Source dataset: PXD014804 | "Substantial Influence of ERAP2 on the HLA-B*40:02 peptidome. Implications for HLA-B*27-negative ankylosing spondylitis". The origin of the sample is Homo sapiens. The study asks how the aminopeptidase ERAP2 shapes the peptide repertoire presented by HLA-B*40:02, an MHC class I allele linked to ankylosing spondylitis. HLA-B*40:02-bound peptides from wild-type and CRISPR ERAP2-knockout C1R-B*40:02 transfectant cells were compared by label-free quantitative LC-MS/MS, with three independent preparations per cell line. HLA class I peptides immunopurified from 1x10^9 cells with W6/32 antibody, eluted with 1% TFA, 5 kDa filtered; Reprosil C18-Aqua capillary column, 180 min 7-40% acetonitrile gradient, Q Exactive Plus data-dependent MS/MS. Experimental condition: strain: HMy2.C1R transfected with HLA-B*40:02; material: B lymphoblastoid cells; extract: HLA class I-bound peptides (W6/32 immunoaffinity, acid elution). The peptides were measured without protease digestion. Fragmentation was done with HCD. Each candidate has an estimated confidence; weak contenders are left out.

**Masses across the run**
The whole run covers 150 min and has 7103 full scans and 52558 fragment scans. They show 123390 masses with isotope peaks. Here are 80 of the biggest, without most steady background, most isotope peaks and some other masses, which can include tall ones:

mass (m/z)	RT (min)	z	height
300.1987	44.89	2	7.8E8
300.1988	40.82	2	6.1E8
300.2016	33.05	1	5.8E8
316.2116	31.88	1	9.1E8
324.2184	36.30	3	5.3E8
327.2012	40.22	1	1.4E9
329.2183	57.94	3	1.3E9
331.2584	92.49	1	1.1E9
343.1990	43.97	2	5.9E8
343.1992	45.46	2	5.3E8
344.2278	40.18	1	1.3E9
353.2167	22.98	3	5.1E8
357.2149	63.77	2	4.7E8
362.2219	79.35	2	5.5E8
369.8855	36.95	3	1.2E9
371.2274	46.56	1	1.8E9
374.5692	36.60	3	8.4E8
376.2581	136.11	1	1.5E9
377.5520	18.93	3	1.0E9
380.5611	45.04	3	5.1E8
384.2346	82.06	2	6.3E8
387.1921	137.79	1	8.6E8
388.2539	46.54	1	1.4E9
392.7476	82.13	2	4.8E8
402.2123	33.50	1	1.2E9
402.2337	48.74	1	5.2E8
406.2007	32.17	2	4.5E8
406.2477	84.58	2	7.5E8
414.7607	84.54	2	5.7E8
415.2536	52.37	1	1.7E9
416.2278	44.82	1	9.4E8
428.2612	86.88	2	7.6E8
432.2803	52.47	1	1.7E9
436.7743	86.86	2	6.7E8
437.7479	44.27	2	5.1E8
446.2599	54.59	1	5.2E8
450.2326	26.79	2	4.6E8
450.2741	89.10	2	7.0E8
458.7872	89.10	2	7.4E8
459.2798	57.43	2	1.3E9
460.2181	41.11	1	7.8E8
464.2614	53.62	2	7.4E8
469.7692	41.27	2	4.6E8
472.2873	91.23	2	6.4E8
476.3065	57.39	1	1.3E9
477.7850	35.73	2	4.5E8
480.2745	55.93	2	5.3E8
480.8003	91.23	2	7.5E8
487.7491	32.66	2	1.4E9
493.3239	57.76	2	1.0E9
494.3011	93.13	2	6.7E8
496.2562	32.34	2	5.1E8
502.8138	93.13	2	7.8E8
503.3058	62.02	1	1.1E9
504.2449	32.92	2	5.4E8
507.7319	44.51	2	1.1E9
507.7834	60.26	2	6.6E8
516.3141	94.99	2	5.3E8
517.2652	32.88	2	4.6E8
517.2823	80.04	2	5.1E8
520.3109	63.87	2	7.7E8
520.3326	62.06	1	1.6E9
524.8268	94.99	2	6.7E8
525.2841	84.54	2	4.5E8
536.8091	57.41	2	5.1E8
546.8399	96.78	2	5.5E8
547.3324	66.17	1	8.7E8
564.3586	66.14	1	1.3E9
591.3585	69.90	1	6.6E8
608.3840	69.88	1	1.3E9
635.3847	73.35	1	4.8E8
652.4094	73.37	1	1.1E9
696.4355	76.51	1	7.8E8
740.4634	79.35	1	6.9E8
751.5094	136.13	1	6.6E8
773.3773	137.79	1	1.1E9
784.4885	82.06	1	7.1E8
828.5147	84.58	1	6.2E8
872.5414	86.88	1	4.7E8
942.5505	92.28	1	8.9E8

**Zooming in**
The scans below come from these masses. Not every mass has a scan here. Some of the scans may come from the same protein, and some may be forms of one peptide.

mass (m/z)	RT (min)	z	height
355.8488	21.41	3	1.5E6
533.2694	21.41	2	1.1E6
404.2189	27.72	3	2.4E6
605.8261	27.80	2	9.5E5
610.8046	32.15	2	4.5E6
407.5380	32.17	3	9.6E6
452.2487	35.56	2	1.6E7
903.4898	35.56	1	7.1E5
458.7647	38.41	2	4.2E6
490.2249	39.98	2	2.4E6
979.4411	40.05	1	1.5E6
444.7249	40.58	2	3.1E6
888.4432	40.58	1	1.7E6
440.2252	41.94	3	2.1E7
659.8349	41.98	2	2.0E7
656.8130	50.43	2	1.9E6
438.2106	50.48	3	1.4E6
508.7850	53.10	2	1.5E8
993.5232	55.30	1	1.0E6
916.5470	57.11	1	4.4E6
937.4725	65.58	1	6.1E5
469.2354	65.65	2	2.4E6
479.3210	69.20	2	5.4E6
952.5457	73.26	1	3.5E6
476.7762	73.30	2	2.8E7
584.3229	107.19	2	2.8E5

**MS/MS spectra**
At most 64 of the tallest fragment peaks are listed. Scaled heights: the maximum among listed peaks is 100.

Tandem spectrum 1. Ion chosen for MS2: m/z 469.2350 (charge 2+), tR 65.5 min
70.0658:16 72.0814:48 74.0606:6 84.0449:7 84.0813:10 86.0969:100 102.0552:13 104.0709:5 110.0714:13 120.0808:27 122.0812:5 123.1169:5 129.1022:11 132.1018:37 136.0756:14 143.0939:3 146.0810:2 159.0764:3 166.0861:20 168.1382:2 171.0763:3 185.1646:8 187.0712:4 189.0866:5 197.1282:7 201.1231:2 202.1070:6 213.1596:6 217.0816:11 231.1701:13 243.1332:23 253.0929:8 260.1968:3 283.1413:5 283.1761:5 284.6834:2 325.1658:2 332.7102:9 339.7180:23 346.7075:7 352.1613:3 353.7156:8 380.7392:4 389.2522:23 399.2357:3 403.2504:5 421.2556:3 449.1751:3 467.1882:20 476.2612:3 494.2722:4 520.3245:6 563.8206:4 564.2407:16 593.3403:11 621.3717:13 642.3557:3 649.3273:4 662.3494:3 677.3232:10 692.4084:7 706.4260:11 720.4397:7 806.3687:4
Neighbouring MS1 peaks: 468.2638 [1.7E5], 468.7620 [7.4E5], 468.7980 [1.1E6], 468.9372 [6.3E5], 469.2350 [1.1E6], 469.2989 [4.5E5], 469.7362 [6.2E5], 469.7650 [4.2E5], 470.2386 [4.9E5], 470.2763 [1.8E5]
Ions assigned: [(132.1018, "y1 +L"), (253.0929, "b2 +HD"), (352.1613, "b3 +V"), (467.1882, "b4 +D"), (564.2407, "b5 +P"), (677.3232, "b6 +I"), (806.3687, "b7 +E"), (243.1332, "y2-H2O"), (449.1751, "b4-H2O"), (649.3273, "a6"), (70.0658, "P immonium"), (72.0814, "V immonium"), (84.0449, "E-H2O immonium"), (86.0969, "L/I immonium"), (102.0552, "E immonium"), (110.0714, "H immonium")]
Peptide candidates:
1) HDVDPIEL, probability 99%
Protein: Large ribosomal subunit protein eL8 (RPL7A, P62424)

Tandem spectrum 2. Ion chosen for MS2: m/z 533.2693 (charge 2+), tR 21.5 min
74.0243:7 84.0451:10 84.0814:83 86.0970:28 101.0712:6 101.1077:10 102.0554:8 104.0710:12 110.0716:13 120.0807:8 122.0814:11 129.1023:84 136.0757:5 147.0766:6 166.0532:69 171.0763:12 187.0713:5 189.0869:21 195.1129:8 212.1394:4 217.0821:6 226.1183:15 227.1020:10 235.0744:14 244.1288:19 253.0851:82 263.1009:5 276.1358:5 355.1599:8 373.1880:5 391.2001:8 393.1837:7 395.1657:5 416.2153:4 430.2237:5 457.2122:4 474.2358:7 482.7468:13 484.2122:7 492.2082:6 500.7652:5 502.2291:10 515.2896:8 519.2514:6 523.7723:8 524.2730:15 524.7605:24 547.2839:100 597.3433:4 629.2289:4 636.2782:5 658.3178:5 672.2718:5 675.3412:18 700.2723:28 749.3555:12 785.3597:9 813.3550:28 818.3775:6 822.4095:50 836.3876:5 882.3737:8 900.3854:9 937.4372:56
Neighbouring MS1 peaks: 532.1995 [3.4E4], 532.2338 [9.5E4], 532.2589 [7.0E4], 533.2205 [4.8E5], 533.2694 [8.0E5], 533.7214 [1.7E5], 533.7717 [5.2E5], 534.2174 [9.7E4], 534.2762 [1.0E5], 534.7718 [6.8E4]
Ions assigned: [(547.2839, "y5"), (675.3412, "y6 +Q"), (822.4095, "y7 +F"), (937.4372, "y8 +D"), (244.1288, "b2 +KD"), (391.2001, "b3 +F"), (519.2514, "b4 +Q"), (430.2237, "b7 2+ +PSR"), (102.0554, "y1-H2O"), (189.0869, "y2-H2O"), (658.3178, "y6-NH3"), (226.1183, "b2-H2O"), (227.1020, "b2-NH3"), (373.1880, "b3-H2O"), (502.2291, "b4-NH3"), (101.1077, "a1"), (524.7605, "precursor-NH3 2+"), (84.0451, "Q-NH3 immonium"), (84.0814, "K-NH3 immonium"), (101.0712, "Q immonium"), (120.0807, "F immonium")]
Peptide candidates:
1) KDFQPSRST, probability 99%
Protein: Coatomer subunit beta' (COPB2, P35606)

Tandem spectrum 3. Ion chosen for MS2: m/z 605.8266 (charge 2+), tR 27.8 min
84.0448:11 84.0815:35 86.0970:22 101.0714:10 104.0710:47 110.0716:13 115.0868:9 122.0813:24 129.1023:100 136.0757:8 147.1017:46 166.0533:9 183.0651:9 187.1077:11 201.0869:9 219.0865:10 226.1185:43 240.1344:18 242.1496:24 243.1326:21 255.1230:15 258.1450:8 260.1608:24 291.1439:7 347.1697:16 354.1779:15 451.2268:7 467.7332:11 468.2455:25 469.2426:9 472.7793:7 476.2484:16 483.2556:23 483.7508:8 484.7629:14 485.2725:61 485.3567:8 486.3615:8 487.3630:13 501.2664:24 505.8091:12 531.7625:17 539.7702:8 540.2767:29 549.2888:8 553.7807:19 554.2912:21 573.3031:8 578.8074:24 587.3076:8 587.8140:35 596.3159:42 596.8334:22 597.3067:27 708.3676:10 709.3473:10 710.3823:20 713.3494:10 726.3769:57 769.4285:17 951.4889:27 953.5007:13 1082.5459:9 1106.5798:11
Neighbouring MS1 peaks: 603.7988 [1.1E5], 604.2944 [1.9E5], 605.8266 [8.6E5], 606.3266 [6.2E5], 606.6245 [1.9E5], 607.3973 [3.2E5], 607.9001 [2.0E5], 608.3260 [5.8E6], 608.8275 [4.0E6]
Ions assigned: [(260.1608, "y2 +QL"), (485.2725, "y4 +PQ"), (710.3823, "y6 +PQ"), (953.5007, "y8 +KD"), (1082.5459, "y9 +E"), (258.1450, "b2 +KE"), (501.2664, "b4 +KD"), (726.3769, "b6 +PQ"), (951.4889, "b8 +PQ"), (476.2484, "b8 2+"), (540.2767, "b9 2+ +Q"), (242.1496, "y2-H2O"), (243.1326, "y2-NH3"), (468.2455, "y4-NH3"), (240.1344, "b2-H2O"), (483.2556, "b4-H2O"), (708.3676, "b6-H2O"), (709.3473, "b6-NH3"), (467.7332, "b8-NH3 2+"), (531.7625, "b9-NH3 2+"), (597.3067, "precursor-NH3 2+"), (354.1779, "internal QPQ"), (451.2268, "internal PQPQ"), (469.2426, "internal KDPQ"), (84.0448, "E-H2O immonium"), (84.0815, "K-NH3 immonium"), (86.0970, "L/I immonium"), (101.0714, "Q immonium")]
Peptide candidates:
1) KEKDPQPQQL, probability 99%
Protein: PML-RARA-regulated adapter molecule 1 (PRAM1, Q96QH2)

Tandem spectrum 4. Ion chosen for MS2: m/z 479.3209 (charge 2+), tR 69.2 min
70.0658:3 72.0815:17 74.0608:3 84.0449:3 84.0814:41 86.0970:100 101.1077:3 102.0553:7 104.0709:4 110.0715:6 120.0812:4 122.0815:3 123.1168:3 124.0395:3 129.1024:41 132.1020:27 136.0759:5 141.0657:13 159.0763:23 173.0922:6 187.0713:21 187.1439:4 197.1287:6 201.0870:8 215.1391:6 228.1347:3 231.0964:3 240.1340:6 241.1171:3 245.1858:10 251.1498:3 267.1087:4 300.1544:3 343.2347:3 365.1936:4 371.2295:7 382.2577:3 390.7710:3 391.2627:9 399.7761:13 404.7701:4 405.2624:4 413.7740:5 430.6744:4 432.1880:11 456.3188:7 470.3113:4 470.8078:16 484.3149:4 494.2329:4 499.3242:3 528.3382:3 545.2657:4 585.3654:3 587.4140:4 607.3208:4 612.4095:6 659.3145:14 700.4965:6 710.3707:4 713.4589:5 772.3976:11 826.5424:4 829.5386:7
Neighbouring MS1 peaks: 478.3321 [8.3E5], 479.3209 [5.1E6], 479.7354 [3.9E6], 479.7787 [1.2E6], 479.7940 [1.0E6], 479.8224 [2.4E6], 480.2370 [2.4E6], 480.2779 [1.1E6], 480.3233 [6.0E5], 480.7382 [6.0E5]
Ions assigned: [(132.1020, "y1 +L"), (245.1858, "y2 +L"), (587.4140, "y5 +KLT"), (700.4965, "y6 +I"), (829.5386, "y7 +E"), (371.2295, "b3 +KEI"), (499.3242, "b4 +K"), (612.4095, "b5 +L"), (713.4589, "b6 +T"), (826.5424, "b7 +L"), (413.7740, "b7 2+"), (240.1340, "b2-H2O"), (241.1171, "b2-NH3"), (404.7701, "b7-H2O 2+"), (405.2624, "b7-NH3 2+"), (101.1077, "a1"), (343.2347, "a3"), (470.3113, "precursor-H2O 2+"), (470.8078, "precursor-NH3 2+"), (456.3188, "internal IKLT"), (484.3149, "internal EIKL"), (74.0608, "T immonium"), (84.0449, "E-H2O immonium"), (84.0814, "K-NH3 immonium"), (86.0970, "L/I immonium"), (102.0553, "E immonium")]
Peptide candidates:
1) KEIKLTLL, probability 99%
Protein: Zinc finger CCCH domain-containing protein 18 (ZC3H18, Q86VM9)

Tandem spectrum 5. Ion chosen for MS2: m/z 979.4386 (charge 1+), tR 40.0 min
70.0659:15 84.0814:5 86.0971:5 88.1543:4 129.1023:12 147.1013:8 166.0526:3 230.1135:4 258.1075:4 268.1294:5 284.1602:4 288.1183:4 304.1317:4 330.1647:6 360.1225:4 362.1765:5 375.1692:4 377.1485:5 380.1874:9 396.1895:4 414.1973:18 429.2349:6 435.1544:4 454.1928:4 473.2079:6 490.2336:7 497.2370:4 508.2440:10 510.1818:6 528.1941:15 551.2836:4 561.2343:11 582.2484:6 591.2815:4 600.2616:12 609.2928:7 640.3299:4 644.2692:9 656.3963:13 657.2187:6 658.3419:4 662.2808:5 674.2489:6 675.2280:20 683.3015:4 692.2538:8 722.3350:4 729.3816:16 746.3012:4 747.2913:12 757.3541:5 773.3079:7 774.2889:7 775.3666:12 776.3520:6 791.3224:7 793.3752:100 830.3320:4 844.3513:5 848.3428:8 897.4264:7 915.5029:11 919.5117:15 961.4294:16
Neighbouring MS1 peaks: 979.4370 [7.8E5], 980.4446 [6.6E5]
Ions assigned: [(380.1874, "y3 +M(ox)TL"), (508.2440, "y4 +Q"), (609.2928, "y5 +T"), (793.3752, "y7 +PS"), (600.2616, "b6"), (747.2913, "b7 +M(ox)"), (848.3428, "b8 +T"), (362.1765, "y3-H2O"), (490.2336, "y4-H2O"), (591.2815, "y5-H2O"), (729.3816, "y7-CH4SO"), (775.3666, "y7-H2O"), (776.3520, "y7-NH3"), (454.1928, "b5-H2O"), (582.2484, "b6-H2O"), (683.3015, "b7-CH4SO"), (830.3320, "b8-H2O"), (961.4294, "precursor-H2O"), (230.1135, "internal TQ"), (377.1485, "internal TQM(ox)"), (414.1973, "internal PSTQ"), (561.2343, "internal PSTQM(ox)"), (662.2808, "internal PSTQM(ox)T"), (70.0659, "P immonium"), (86.0971, "L/I immonium")]
Peptide candidates:
1) GEPSTQM(ox)TL, probability 99%
Protein: DNA-directed RNA polymerase I subunit RPA1 (POLR1A, O95602)

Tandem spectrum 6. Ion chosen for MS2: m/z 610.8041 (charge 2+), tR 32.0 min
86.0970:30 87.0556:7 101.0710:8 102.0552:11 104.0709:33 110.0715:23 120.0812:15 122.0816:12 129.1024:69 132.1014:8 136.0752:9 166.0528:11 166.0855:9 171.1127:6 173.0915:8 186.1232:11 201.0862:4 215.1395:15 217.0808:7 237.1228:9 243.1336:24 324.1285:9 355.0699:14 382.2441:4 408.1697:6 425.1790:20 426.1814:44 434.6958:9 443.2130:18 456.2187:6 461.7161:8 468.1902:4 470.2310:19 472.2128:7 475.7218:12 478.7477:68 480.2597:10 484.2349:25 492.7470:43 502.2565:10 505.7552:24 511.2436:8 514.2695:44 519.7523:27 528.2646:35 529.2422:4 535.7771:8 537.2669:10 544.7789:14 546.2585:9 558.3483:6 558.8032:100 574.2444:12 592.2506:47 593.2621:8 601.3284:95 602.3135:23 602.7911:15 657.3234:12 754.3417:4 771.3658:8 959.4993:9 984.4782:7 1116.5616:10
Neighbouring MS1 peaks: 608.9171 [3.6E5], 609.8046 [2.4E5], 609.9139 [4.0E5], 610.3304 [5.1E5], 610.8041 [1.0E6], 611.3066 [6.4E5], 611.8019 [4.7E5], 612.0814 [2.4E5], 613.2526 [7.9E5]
Ions assigned: [(166.0855, "y1 +F"), (237.1228, "y2 +A"), (201.0862, "b2 +AE"), (472.2128, "b4 +RD"), (529.2422, "b5 +G"), (657.3234, "b6 +K"), (771.3658, "b7 +N"), (443.2130, "b8 2+ +N"), (984.4782, "b9 +V"), (492.7470, "b9 2+"), (528.2646, "b10 2+ +A"), (502.2565, "y9-NH3 2+"), (754.3417, "b7-NH3"), (434.6958, "b8-NH3 2+"), (484.2349, "b9-NH3 2+"), (519.7523, "b10-NH3 2+"), (173.0915, "a2"), (87.0556, "N immonium"), (102.0552, "E immonium"), (120.0812, "F immonium")]
Peptide candidates:
1) AERDGKNNVAF, probability 99%
Protein: Coatomer subunit beta' (COPB2, P35606)

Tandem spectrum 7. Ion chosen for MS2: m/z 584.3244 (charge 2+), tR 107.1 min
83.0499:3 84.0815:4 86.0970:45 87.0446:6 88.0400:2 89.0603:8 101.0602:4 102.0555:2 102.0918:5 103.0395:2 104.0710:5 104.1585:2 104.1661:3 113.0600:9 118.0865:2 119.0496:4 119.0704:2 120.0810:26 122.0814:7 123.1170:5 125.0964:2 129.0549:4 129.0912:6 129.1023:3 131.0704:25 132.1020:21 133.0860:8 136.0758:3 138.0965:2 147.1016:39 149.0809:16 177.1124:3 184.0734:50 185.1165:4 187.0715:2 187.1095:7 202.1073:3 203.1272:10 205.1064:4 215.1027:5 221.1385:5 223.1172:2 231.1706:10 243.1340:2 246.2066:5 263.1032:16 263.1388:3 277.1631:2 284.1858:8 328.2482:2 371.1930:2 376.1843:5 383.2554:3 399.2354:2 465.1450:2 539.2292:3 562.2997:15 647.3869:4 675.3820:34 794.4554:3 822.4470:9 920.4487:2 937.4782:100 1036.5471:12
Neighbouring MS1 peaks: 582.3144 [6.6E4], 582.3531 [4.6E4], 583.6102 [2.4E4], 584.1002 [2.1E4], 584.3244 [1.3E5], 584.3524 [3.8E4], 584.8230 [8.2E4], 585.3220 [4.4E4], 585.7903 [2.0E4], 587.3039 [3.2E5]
Ions assigned: [(132.1020, "y1 +L"), (231.1706, "y2 +V"), (399.2354, "b3 +REL"), (562.2997, "b4 +Y"), (675.3820, "b5 +L"), (822.4470, "b6 +F"), (937.4782, "b7 +D"), (1036.5471, "b8 +V"), (920.4487, "b7-NH3"), (647.3869, "a5"), (794.4554, "a6"), (187.1095, "internal DV-CO"), (215.1027, "internal DV"), (243.1340, "internal EL"), (263.1032, "internal FD"), (376.1843, "internal LFD"), (86.0970, "L/I immonium"), (88.0400, "D immonium"), (102.0555, "E immonium"), (120.0810, "F immonium"), (136.0758, "Y immonium")]
Peptide candidates:
1) RELYLFDVL, probability 99%
Protein: Asparagine synthetase [glutamine-hydrolyzing] (ASNS, P08243)

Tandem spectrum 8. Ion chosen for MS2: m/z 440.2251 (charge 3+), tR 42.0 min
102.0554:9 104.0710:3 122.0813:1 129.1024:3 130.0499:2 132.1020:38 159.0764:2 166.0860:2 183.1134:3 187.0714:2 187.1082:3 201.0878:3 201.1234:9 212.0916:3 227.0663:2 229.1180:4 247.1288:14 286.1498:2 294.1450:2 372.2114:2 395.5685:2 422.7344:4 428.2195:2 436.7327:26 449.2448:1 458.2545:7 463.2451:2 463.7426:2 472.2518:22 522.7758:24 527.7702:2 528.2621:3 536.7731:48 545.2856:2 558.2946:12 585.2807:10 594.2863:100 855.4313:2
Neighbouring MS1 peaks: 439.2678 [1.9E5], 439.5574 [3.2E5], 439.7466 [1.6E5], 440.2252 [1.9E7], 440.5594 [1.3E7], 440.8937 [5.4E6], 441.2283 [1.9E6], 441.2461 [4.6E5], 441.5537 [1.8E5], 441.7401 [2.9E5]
Ions assigned: [(132.1020, "y1 +L"), (247.1288, "y2 +D"), (286.1498, "b2 +RE"), (372.2114, "b6 2+"), (436.7327, "b7 2+ +E"), (472.2518, "b8 2+ +A"), (536.7731, "b9 2+ +E"), (594.2863, "b10 2+ +D"), (229.1180, "y2-H2O"), (855.4313, "b7-NH3"), (428.2195, "b7-NH3 2+"), (463.2451, "b8-H2O 2+"), (463.7426, "b8-NH3 2+"), (527.7702, "b9-H2O 2+"), (528.2621, "b9-NH3 2+"), (585.2807, "b10-H2O 2+"), (201.0878, "internal EA"), (102.0554, "E immonium")]
Peptide candidates:
1) RERITSEAEDL, probability 99%
Protein: Proteasome activator complex subunit 3 (PSME3, P61289)

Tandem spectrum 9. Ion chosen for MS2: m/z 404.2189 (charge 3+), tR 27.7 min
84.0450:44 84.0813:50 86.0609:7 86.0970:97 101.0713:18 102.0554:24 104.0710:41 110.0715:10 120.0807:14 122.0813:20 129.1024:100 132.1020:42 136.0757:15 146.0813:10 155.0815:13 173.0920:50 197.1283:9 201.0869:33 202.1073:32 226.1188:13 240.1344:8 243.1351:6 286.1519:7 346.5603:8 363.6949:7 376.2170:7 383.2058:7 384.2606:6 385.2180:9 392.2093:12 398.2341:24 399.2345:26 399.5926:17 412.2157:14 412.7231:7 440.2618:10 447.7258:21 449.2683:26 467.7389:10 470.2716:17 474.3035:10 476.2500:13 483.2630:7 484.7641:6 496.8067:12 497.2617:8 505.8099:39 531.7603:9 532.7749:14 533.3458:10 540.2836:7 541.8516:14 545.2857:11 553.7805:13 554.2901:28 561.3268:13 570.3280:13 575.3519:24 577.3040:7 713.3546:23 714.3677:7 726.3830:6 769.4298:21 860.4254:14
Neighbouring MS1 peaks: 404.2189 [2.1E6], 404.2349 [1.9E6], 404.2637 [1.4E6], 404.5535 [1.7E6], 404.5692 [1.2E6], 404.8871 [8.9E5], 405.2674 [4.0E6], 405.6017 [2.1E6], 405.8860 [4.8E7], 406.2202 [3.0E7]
Same neutral mass as scan 3, in a different charge state and at about the same time. The peaks in common include that scan's b6, b8 2+ and b9 2+.
Ions assigned: [(132.1020, "y1 +L"), (726.3830, "b6"), (363.6949, "b6 2+"), (412.2157, "b7 2+ +P"), (476.2500, "b8 2+ +Q"), (540.2836, "b9 2+ +Q"), (243.1351, "y2-NH3"), (532.7749, "y9-H2O 2+"), (240.1344, "b2-H2O"), (483.2630, "b4-H2O"), (467.7389, "b8-NH3 2+"), (531.7603, "b9-NH3 2+"), (84.0450, "E-H2O immonium"), (84.0813, "K-NH3 immonium"), (86.0970, "L/I immonium"), (101.0713, "Q immonium"), (102.0554, "E immonium")]
Peptide candidates:
1) KEKDPQPQQL, probability 90%
Protein: PML-RARA-regulated adapter molecule 1 (PRAM1, Q96QH2)

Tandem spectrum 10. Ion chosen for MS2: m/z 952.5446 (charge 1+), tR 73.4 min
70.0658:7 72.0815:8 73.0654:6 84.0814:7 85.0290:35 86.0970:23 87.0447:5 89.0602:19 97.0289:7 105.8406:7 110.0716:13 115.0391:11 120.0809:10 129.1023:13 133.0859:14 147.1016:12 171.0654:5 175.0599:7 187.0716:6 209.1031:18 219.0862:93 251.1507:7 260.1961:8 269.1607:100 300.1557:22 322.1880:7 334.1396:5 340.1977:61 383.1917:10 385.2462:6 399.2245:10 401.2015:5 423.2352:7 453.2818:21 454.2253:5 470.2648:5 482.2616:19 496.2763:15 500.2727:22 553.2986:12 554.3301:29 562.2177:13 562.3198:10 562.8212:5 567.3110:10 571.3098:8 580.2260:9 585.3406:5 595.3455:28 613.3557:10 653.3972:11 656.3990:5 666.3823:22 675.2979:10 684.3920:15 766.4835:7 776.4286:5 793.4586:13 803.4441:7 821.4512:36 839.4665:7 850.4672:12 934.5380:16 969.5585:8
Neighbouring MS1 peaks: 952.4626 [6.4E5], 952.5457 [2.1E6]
Ions assigned: [(269.1607, "y2 +HL"), (340.1977, "y3 +A"), (453.2818, "y4 +I"), (554.3301, "y5 +T"), (653.3972, "y6 +V"), (766.4835, "y7 +I"), (187.0716, "b2 +GE"), (300.1557, "b3 +I"), (399.2245, "b4 +V"), (500.2727, "b5 +T"), (613.3557, "b6 +I"), (684.3920, "b7 +A"), (821.4512, "b8 +H"), (251.1507, "y2-H2O"), (322.1880, "y3-H2O"), (482.2616, "b5-H2O"), (595.3455, "b6-H2O"), (666.3823, "b7-H2O"), (803.4441, "b8-H2O"), (656.3990, "a7"), (793.4586, "a8"), (934.5380, "precursor-H2O"), (209.1031, "internal AH"), (385.2462, "internal VTIA"), (423.2352, "internal TIAH"), (72.0815, "V immonium"), (86.0970, "L/I immonium"), (110.0716, "H immonium")]
Peptide candidates:
1) GEIVTIAHL, probability 99%
Protein: Coatomer subunit beta' (COPB2, P35606)

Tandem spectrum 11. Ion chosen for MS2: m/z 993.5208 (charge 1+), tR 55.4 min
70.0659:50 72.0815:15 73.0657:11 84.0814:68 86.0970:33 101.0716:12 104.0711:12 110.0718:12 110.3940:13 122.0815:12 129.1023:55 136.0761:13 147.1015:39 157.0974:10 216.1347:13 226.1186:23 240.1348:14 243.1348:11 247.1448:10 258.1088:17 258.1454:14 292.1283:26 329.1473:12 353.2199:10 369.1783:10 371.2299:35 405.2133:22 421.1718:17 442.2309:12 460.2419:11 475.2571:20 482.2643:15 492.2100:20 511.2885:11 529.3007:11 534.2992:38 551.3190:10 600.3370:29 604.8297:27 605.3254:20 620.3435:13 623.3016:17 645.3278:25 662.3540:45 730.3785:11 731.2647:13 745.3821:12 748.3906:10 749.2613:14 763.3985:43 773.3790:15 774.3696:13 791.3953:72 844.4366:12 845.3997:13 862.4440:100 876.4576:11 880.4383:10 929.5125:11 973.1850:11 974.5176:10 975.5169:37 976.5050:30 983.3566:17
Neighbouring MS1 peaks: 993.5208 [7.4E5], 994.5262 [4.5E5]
Ions assigned: [(460.2419, "y4"), (623.3016, "y5 +Y"), (258.1454, "b2 +KE"), (371.2299, "b3 +I"), (534.2992, "b4 +Y"), (662.3540, "b5 +Q"), (791.3953, "b6 +E"), (442.2309, "y4-H2O"), (645.3278, "b5-NH3"), (773.3790, "b6-H2O"), (774.3696, "b6-NH3"), (845.3997, "b7-NH3"), (763.3985, "a6"), (975.5169, "precursor-H2O"), (976.5050, "precursor-NH3"), (329.1473, "internal QEA"), (405.2133, "internal IYQ"), (421.1718, "internal YQE"), (492.2100, "internal YQEA"), (84.0814, "K-NH3 immonium"), (86.0970, "L/I immonium"), (101.0716, "Q immonium"), (136.0761, "Y immonium")]
Peptide candidates:
1) KEIYQEAL, probability 99%
Protein: Tetratricopeptide repeat protein 19, mitochondrial (TTC19, Q6DKK2)

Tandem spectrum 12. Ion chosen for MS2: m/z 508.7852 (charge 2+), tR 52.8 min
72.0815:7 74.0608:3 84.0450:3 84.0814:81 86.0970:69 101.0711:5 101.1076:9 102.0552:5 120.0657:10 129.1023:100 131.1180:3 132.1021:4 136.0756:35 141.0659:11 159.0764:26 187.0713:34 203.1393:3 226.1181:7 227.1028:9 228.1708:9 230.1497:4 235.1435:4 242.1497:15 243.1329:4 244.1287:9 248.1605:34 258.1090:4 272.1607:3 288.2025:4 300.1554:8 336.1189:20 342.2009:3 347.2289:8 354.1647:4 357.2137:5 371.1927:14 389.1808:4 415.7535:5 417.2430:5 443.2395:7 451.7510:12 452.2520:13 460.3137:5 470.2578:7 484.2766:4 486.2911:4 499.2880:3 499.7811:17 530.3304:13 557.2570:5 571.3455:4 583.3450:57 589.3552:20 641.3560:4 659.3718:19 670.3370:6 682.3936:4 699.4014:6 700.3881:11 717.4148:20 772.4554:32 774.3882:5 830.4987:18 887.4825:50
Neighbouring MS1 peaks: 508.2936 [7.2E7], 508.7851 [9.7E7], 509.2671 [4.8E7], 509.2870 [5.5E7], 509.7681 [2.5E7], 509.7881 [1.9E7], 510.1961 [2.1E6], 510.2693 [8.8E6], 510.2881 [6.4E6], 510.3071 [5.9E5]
Ions assigned: [(120.0657, "y1 +T"), (248.1605, "y2 +K"), (347.2289, "y3 +V"), (460.3137, "y4 +I"), (589.3552, "y5 +E"), (717.4148, "y6 +Q"), (830.4987, "y7 +I"), (415.7535, "y7 2+"), (187.0713, "b2 +GE"), (300.1554, "b3 +I"), (557.2570, "b5 +QE"), (670.3370, "b6 +I"), (102.0552, "y1-H2O"), (230.1497, "y2-H2O"), (571.3455, "y5-H2O"), (699.4014, "y6-H2O"), (700.3881, "y6-NH3"), (159.0764, "a2"), (272.1607, "a3"), (499.7811, "precursor-H2O 2+"), (342.2009, "internal EIV"), (371.1927, "internal EIQ"), (470.2578, "internal QEIV"), (484.2766, "internal IQEI"), (72.0815, "V immonium"), (74.0608, "T immonium"), (84.0450, "E-H2O immonium"), (84.0814, "K-NH3 immonium"), (86.0970, "L/I immonium"), (101.0711, "Q immonium"), (101.1076, "K immonium")]
Peptide candidates:
1) GEIQEIVKT, probability 99%
Protein: Coatomer subunit beta' (COPB2, P35606)

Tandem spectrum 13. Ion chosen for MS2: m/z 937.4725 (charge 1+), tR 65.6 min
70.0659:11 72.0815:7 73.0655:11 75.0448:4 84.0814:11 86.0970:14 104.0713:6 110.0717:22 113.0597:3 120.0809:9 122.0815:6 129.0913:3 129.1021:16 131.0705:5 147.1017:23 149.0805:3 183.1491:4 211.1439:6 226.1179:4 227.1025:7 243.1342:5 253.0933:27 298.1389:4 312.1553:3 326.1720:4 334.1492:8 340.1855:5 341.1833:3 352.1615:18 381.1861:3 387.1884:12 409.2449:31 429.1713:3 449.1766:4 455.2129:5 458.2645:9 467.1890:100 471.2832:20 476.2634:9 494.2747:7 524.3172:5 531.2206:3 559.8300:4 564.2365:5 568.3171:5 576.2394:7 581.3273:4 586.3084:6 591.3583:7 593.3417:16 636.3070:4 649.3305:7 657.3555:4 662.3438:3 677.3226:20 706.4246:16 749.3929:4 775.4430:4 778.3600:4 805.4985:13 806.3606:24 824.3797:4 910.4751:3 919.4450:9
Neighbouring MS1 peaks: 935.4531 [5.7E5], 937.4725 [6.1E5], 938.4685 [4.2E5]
The same neutral mass as scan 1, at another charge and at about the same time. Recurring here: scan 1's b2, b3, b4, b5, b6 and b7.
Ions assigned: [(471.2832, "y4"), (586.3084, "y5 +D"), (253.0933, "b2 +HD"), (352.1615, "b3 +V"), (467.1890, "b4 +D"), (564.2365, "b5 +P"), (677.3226, "b6 +I"), (806.3606, "b7 +E"), (243.1342, "y2-H2O"), (449.1766, "b4-H2O"), (649.3305, "a6"), (919.4450, "precursor-H2O"), (183.1491, "internal PI-CO"), (211.1439, "internal PI"), (312.1553, "internal VDP"), (326.1720, "internal DPI"), (340.1855, "internal PIE"), (455.2129, "internal DPIE"), (70.0659, "P immonium"), (72.0815, "V immonium"), (86.0970, "L/I immonium"), (110.0717, "H immonium")]
Peptide candidates:
1) HDVDPIEL, probability 90%
Protein: Large ribosomal subunit protein eL8 (RPL7A, P62424)

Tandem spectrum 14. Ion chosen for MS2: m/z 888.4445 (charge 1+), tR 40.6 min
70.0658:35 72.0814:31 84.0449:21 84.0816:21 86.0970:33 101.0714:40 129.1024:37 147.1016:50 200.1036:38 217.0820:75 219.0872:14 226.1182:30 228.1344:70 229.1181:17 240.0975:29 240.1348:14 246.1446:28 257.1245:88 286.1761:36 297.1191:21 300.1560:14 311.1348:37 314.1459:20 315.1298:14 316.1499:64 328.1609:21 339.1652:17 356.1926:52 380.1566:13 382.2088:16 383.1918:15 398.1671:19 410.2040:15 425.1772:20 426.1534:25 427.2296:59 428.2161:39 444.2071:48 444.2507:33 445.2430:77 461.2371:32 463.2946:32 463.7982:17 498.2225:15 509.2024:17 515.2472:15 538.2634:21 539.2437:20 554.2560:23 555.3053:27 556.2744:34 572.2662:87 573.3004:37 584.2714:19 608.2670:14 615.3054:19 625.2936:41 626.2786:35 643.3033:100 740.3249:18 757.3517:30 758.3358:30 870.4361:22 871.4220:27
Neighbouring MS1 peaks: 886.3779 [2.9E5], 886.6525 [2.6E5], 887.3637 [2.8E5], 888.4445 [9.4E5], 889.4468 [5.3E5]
Ions assigned: [(246.1446, "y2 +NL"), (445.2430, "y4 +QA"), (573.3004, "y5 +Q"), (217.0820, "b2 +SE"), (316.1499, "b3 +V"), (444.2071, "b4 +Q"), (572.2662, "b5 +Q"), (643.3033, "b6 +A"), (757.3517, "b7 +N"), (228.1344, "y2-H2O"), (427.2296, "y4-H2O"), (428.2161, "y4-NH3"), (556.2744, "y5-NH3"), (554.2560, "b5-H2O"), (625.2936, "b6-H2O"), (626.2786, "b6-NH3"), (740.3249, "b7-NH3"), (615.3054, "a6"), (870.4361, "precursor-H2O"), (871.4220, "precursor-NH3"), (200.1036, "internal QA"), (229.1181, "internal EV"), (257.1245, "internal QQ"), (314.1459, "internal QAN"), (328.1609, "internal QQA"), (356.1926, "internal VQQ"), (72.0814, "V immonium"), (84.0449, "E-H2O immonium"), (86.0970, "L/I immonium"), (101.0714, "Q immonium")]
Peptide candidates:
1) SEVQQANL, probability 99%
Protein: Coatomer subunit beta' (COPB2, P35606)

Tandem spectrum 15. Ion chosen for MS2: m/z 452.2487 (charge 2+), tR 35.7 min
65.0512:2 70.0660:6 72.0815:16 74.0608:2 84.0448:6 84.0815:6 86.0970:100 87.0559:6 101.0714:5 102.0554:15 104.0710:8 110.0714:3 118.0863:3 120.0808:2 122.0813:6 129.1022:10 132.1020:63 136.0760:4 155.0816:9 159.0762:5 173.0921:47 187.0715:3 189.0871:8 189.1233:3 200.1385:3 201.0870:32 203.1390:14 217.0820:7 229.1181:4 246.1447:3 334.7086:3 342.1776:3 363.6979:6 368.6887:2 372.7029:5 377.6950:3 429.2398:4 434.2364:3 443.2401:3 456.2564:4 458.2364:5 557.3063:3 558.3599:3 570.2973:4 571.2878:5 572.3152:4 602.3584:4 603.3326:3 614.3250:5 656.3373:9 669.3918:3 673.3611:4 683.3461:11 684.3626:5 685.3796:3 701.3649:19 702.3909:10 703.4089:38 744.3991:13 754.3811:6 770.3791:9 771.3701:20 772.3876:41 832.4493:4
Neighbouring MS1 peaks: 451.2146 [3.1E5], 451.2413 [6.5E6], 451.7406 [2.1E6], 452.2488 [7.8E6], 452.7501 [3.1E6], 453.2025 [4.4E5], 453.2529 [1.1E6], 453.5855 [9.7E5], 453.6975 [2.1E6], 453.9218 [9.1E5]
Ions assigned: [(132.1020, "y1 +L"), (203.1390, "y2 +A"), (602.3584, "y6"), (703.4089, "y7 +T"), (832.4493, "y8 +E"), (201.0870, "b2 +AE"), (458.2364, "b4 +TR"), (557.3063, "b5 +V"), (614.3250, "b6 +G"), (772.3876, "b8 +SA"), (683.3461, "b7-H2O"), (342.1776, "b7-H2O 2+"), (754.3811, "b8-H2O"), (377.6950, "b8-H2O 2+"), (173.0921, "a2"), (744.3991, "a8"), (443.2401, "precursor-H2O 2+"), (159.0762, "internal SA"), (72.0815, "V immonium"), (74.0608, "T immonium"), (84.0448, "E-H2O immonium"), (86.0970, "L/I immonium"), (102.0554, "E immonium")]
Peptide candidates:
1) AETRVGSAL, probability 99%
Protein: EH domain-binding protein 1-like protein 1 (EHBP1L1, Q8N3D4)

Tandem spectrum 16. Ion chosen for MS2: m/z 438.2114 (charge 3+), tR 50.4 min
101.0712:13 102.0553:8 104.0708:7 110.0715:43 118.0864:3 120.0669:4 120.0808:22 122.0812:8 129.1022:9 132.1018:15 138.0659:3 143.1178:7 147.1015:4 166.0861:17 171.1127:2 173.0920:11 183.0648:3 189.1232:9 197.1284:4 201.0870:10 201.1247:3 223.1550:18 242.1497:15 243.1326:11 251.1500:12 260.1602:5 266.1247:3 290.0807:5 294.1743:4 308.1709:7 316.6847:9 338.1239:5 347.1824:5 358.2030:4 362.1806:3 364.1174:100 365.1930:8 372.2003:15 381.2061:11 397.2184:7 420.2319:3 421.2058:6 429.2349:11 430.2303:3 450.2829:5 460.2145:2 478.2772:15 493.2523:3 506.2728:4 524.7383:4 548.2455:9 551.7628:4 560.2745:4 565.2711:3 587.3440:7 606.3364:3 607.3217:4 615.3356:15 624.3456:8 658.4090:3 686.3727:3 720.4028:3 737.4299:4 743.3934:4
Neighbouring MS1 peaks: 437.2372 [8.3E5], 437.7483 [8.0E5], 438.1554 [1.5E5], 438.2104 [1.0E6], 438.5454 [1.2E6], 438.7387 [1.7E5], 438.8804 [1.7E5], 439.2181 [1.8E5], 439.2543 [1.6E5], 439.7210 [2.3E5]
Ions assigned: [(166.0861, "y1 +F"), (548.2455, "b4"), (460.2145, "b7 2+ +KEN"), (524.7383, "b8 2+ +E"), (565.2711, "b9-H2O 2+"), (102.0553, "E immonium"), (120.0808, "F immonium")]
Peptide candidates:
1) REFDKENEVF, probability 90%
Protein: Zinc finger CCCH domain-containing protein 18 (ZC3H18, Q86VM9)

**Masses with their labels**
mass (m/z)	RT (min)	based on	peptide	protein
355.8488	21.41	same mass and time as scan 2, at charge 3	KDFQPSRST	COPB2
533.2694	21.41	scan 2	KDFQPSRST	COPB2
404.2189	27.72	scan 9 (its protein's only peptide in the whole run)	KEKDPQPQQL	PRAM1 (rests on one peptide)
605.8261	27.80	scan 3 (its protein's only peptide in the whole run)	KEKDPQPQQL	PRAM1 (rests on one peptide)
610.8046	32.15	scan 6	AERDGKNNVAF	COPB2
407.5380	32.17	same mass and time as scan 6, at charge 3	AERDGKNNVAF	COPB2
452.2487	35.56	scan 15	AETRVGSAL	EHBP1L1
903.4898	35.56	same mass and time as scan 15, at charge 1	AETRVGSAL	EHBP1L1
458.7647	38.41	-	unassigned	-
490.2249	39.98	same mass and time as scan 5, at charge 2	GEPSTQM(ox)TL	POLR1A
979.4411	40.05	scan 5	GEPSTQM(ox)TL	POLR1A
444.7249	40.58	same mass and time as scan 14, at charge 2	SEVQQANL	COPB2
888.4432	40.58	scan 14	SEVQQANL	COPB2
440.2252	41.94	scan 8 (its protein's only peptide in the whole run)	RERITSEAEDL	PSME3 (rests on one peptide)
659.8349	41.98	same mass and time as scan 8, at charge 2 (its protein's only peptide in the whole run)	RERITSEAEDL	PSME3 (rests on one peptide)
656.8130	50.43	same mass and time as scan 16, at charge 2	REFDKENEVF	ZC3H18
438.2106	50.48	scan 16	REFDKENEVF	ZC3H18
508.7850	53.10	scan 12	GEIQEIVKT	COPB2
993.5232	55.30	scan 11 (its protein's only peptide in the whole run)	KEIYQEAL	TTC19 (rests on one peptide)
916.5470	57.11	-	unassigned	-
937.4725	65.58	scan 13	HDVDPIEL	RPL7A
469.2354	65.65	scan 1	HDVDPIEL	RPL7A
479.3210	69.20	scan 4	KEIKLTLL	ZC3H18
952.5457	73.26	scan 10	GEIVTIAHL	COPB2
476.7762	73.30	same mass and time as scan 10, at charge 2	GEIVTIAHL	COPB2
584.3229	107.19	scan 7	RELYLFDVL	ASNS

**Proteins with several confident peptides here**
- Scans 2, 6, 10, 12 and 14: 5 peptides of Coatomer subunit beta' (COPB2, P35606). These scans cover residues 320-327, 518-526, 549-557, 719-729 and 840-848 of its 906 residues.
- Scans 4 and 16: 2 peptides of Zinc finger CCCH domain-containing protein 18 (ZC3H18, Q86VM9). These scans cover residues 339-348 and 814-821 of its 953 residues.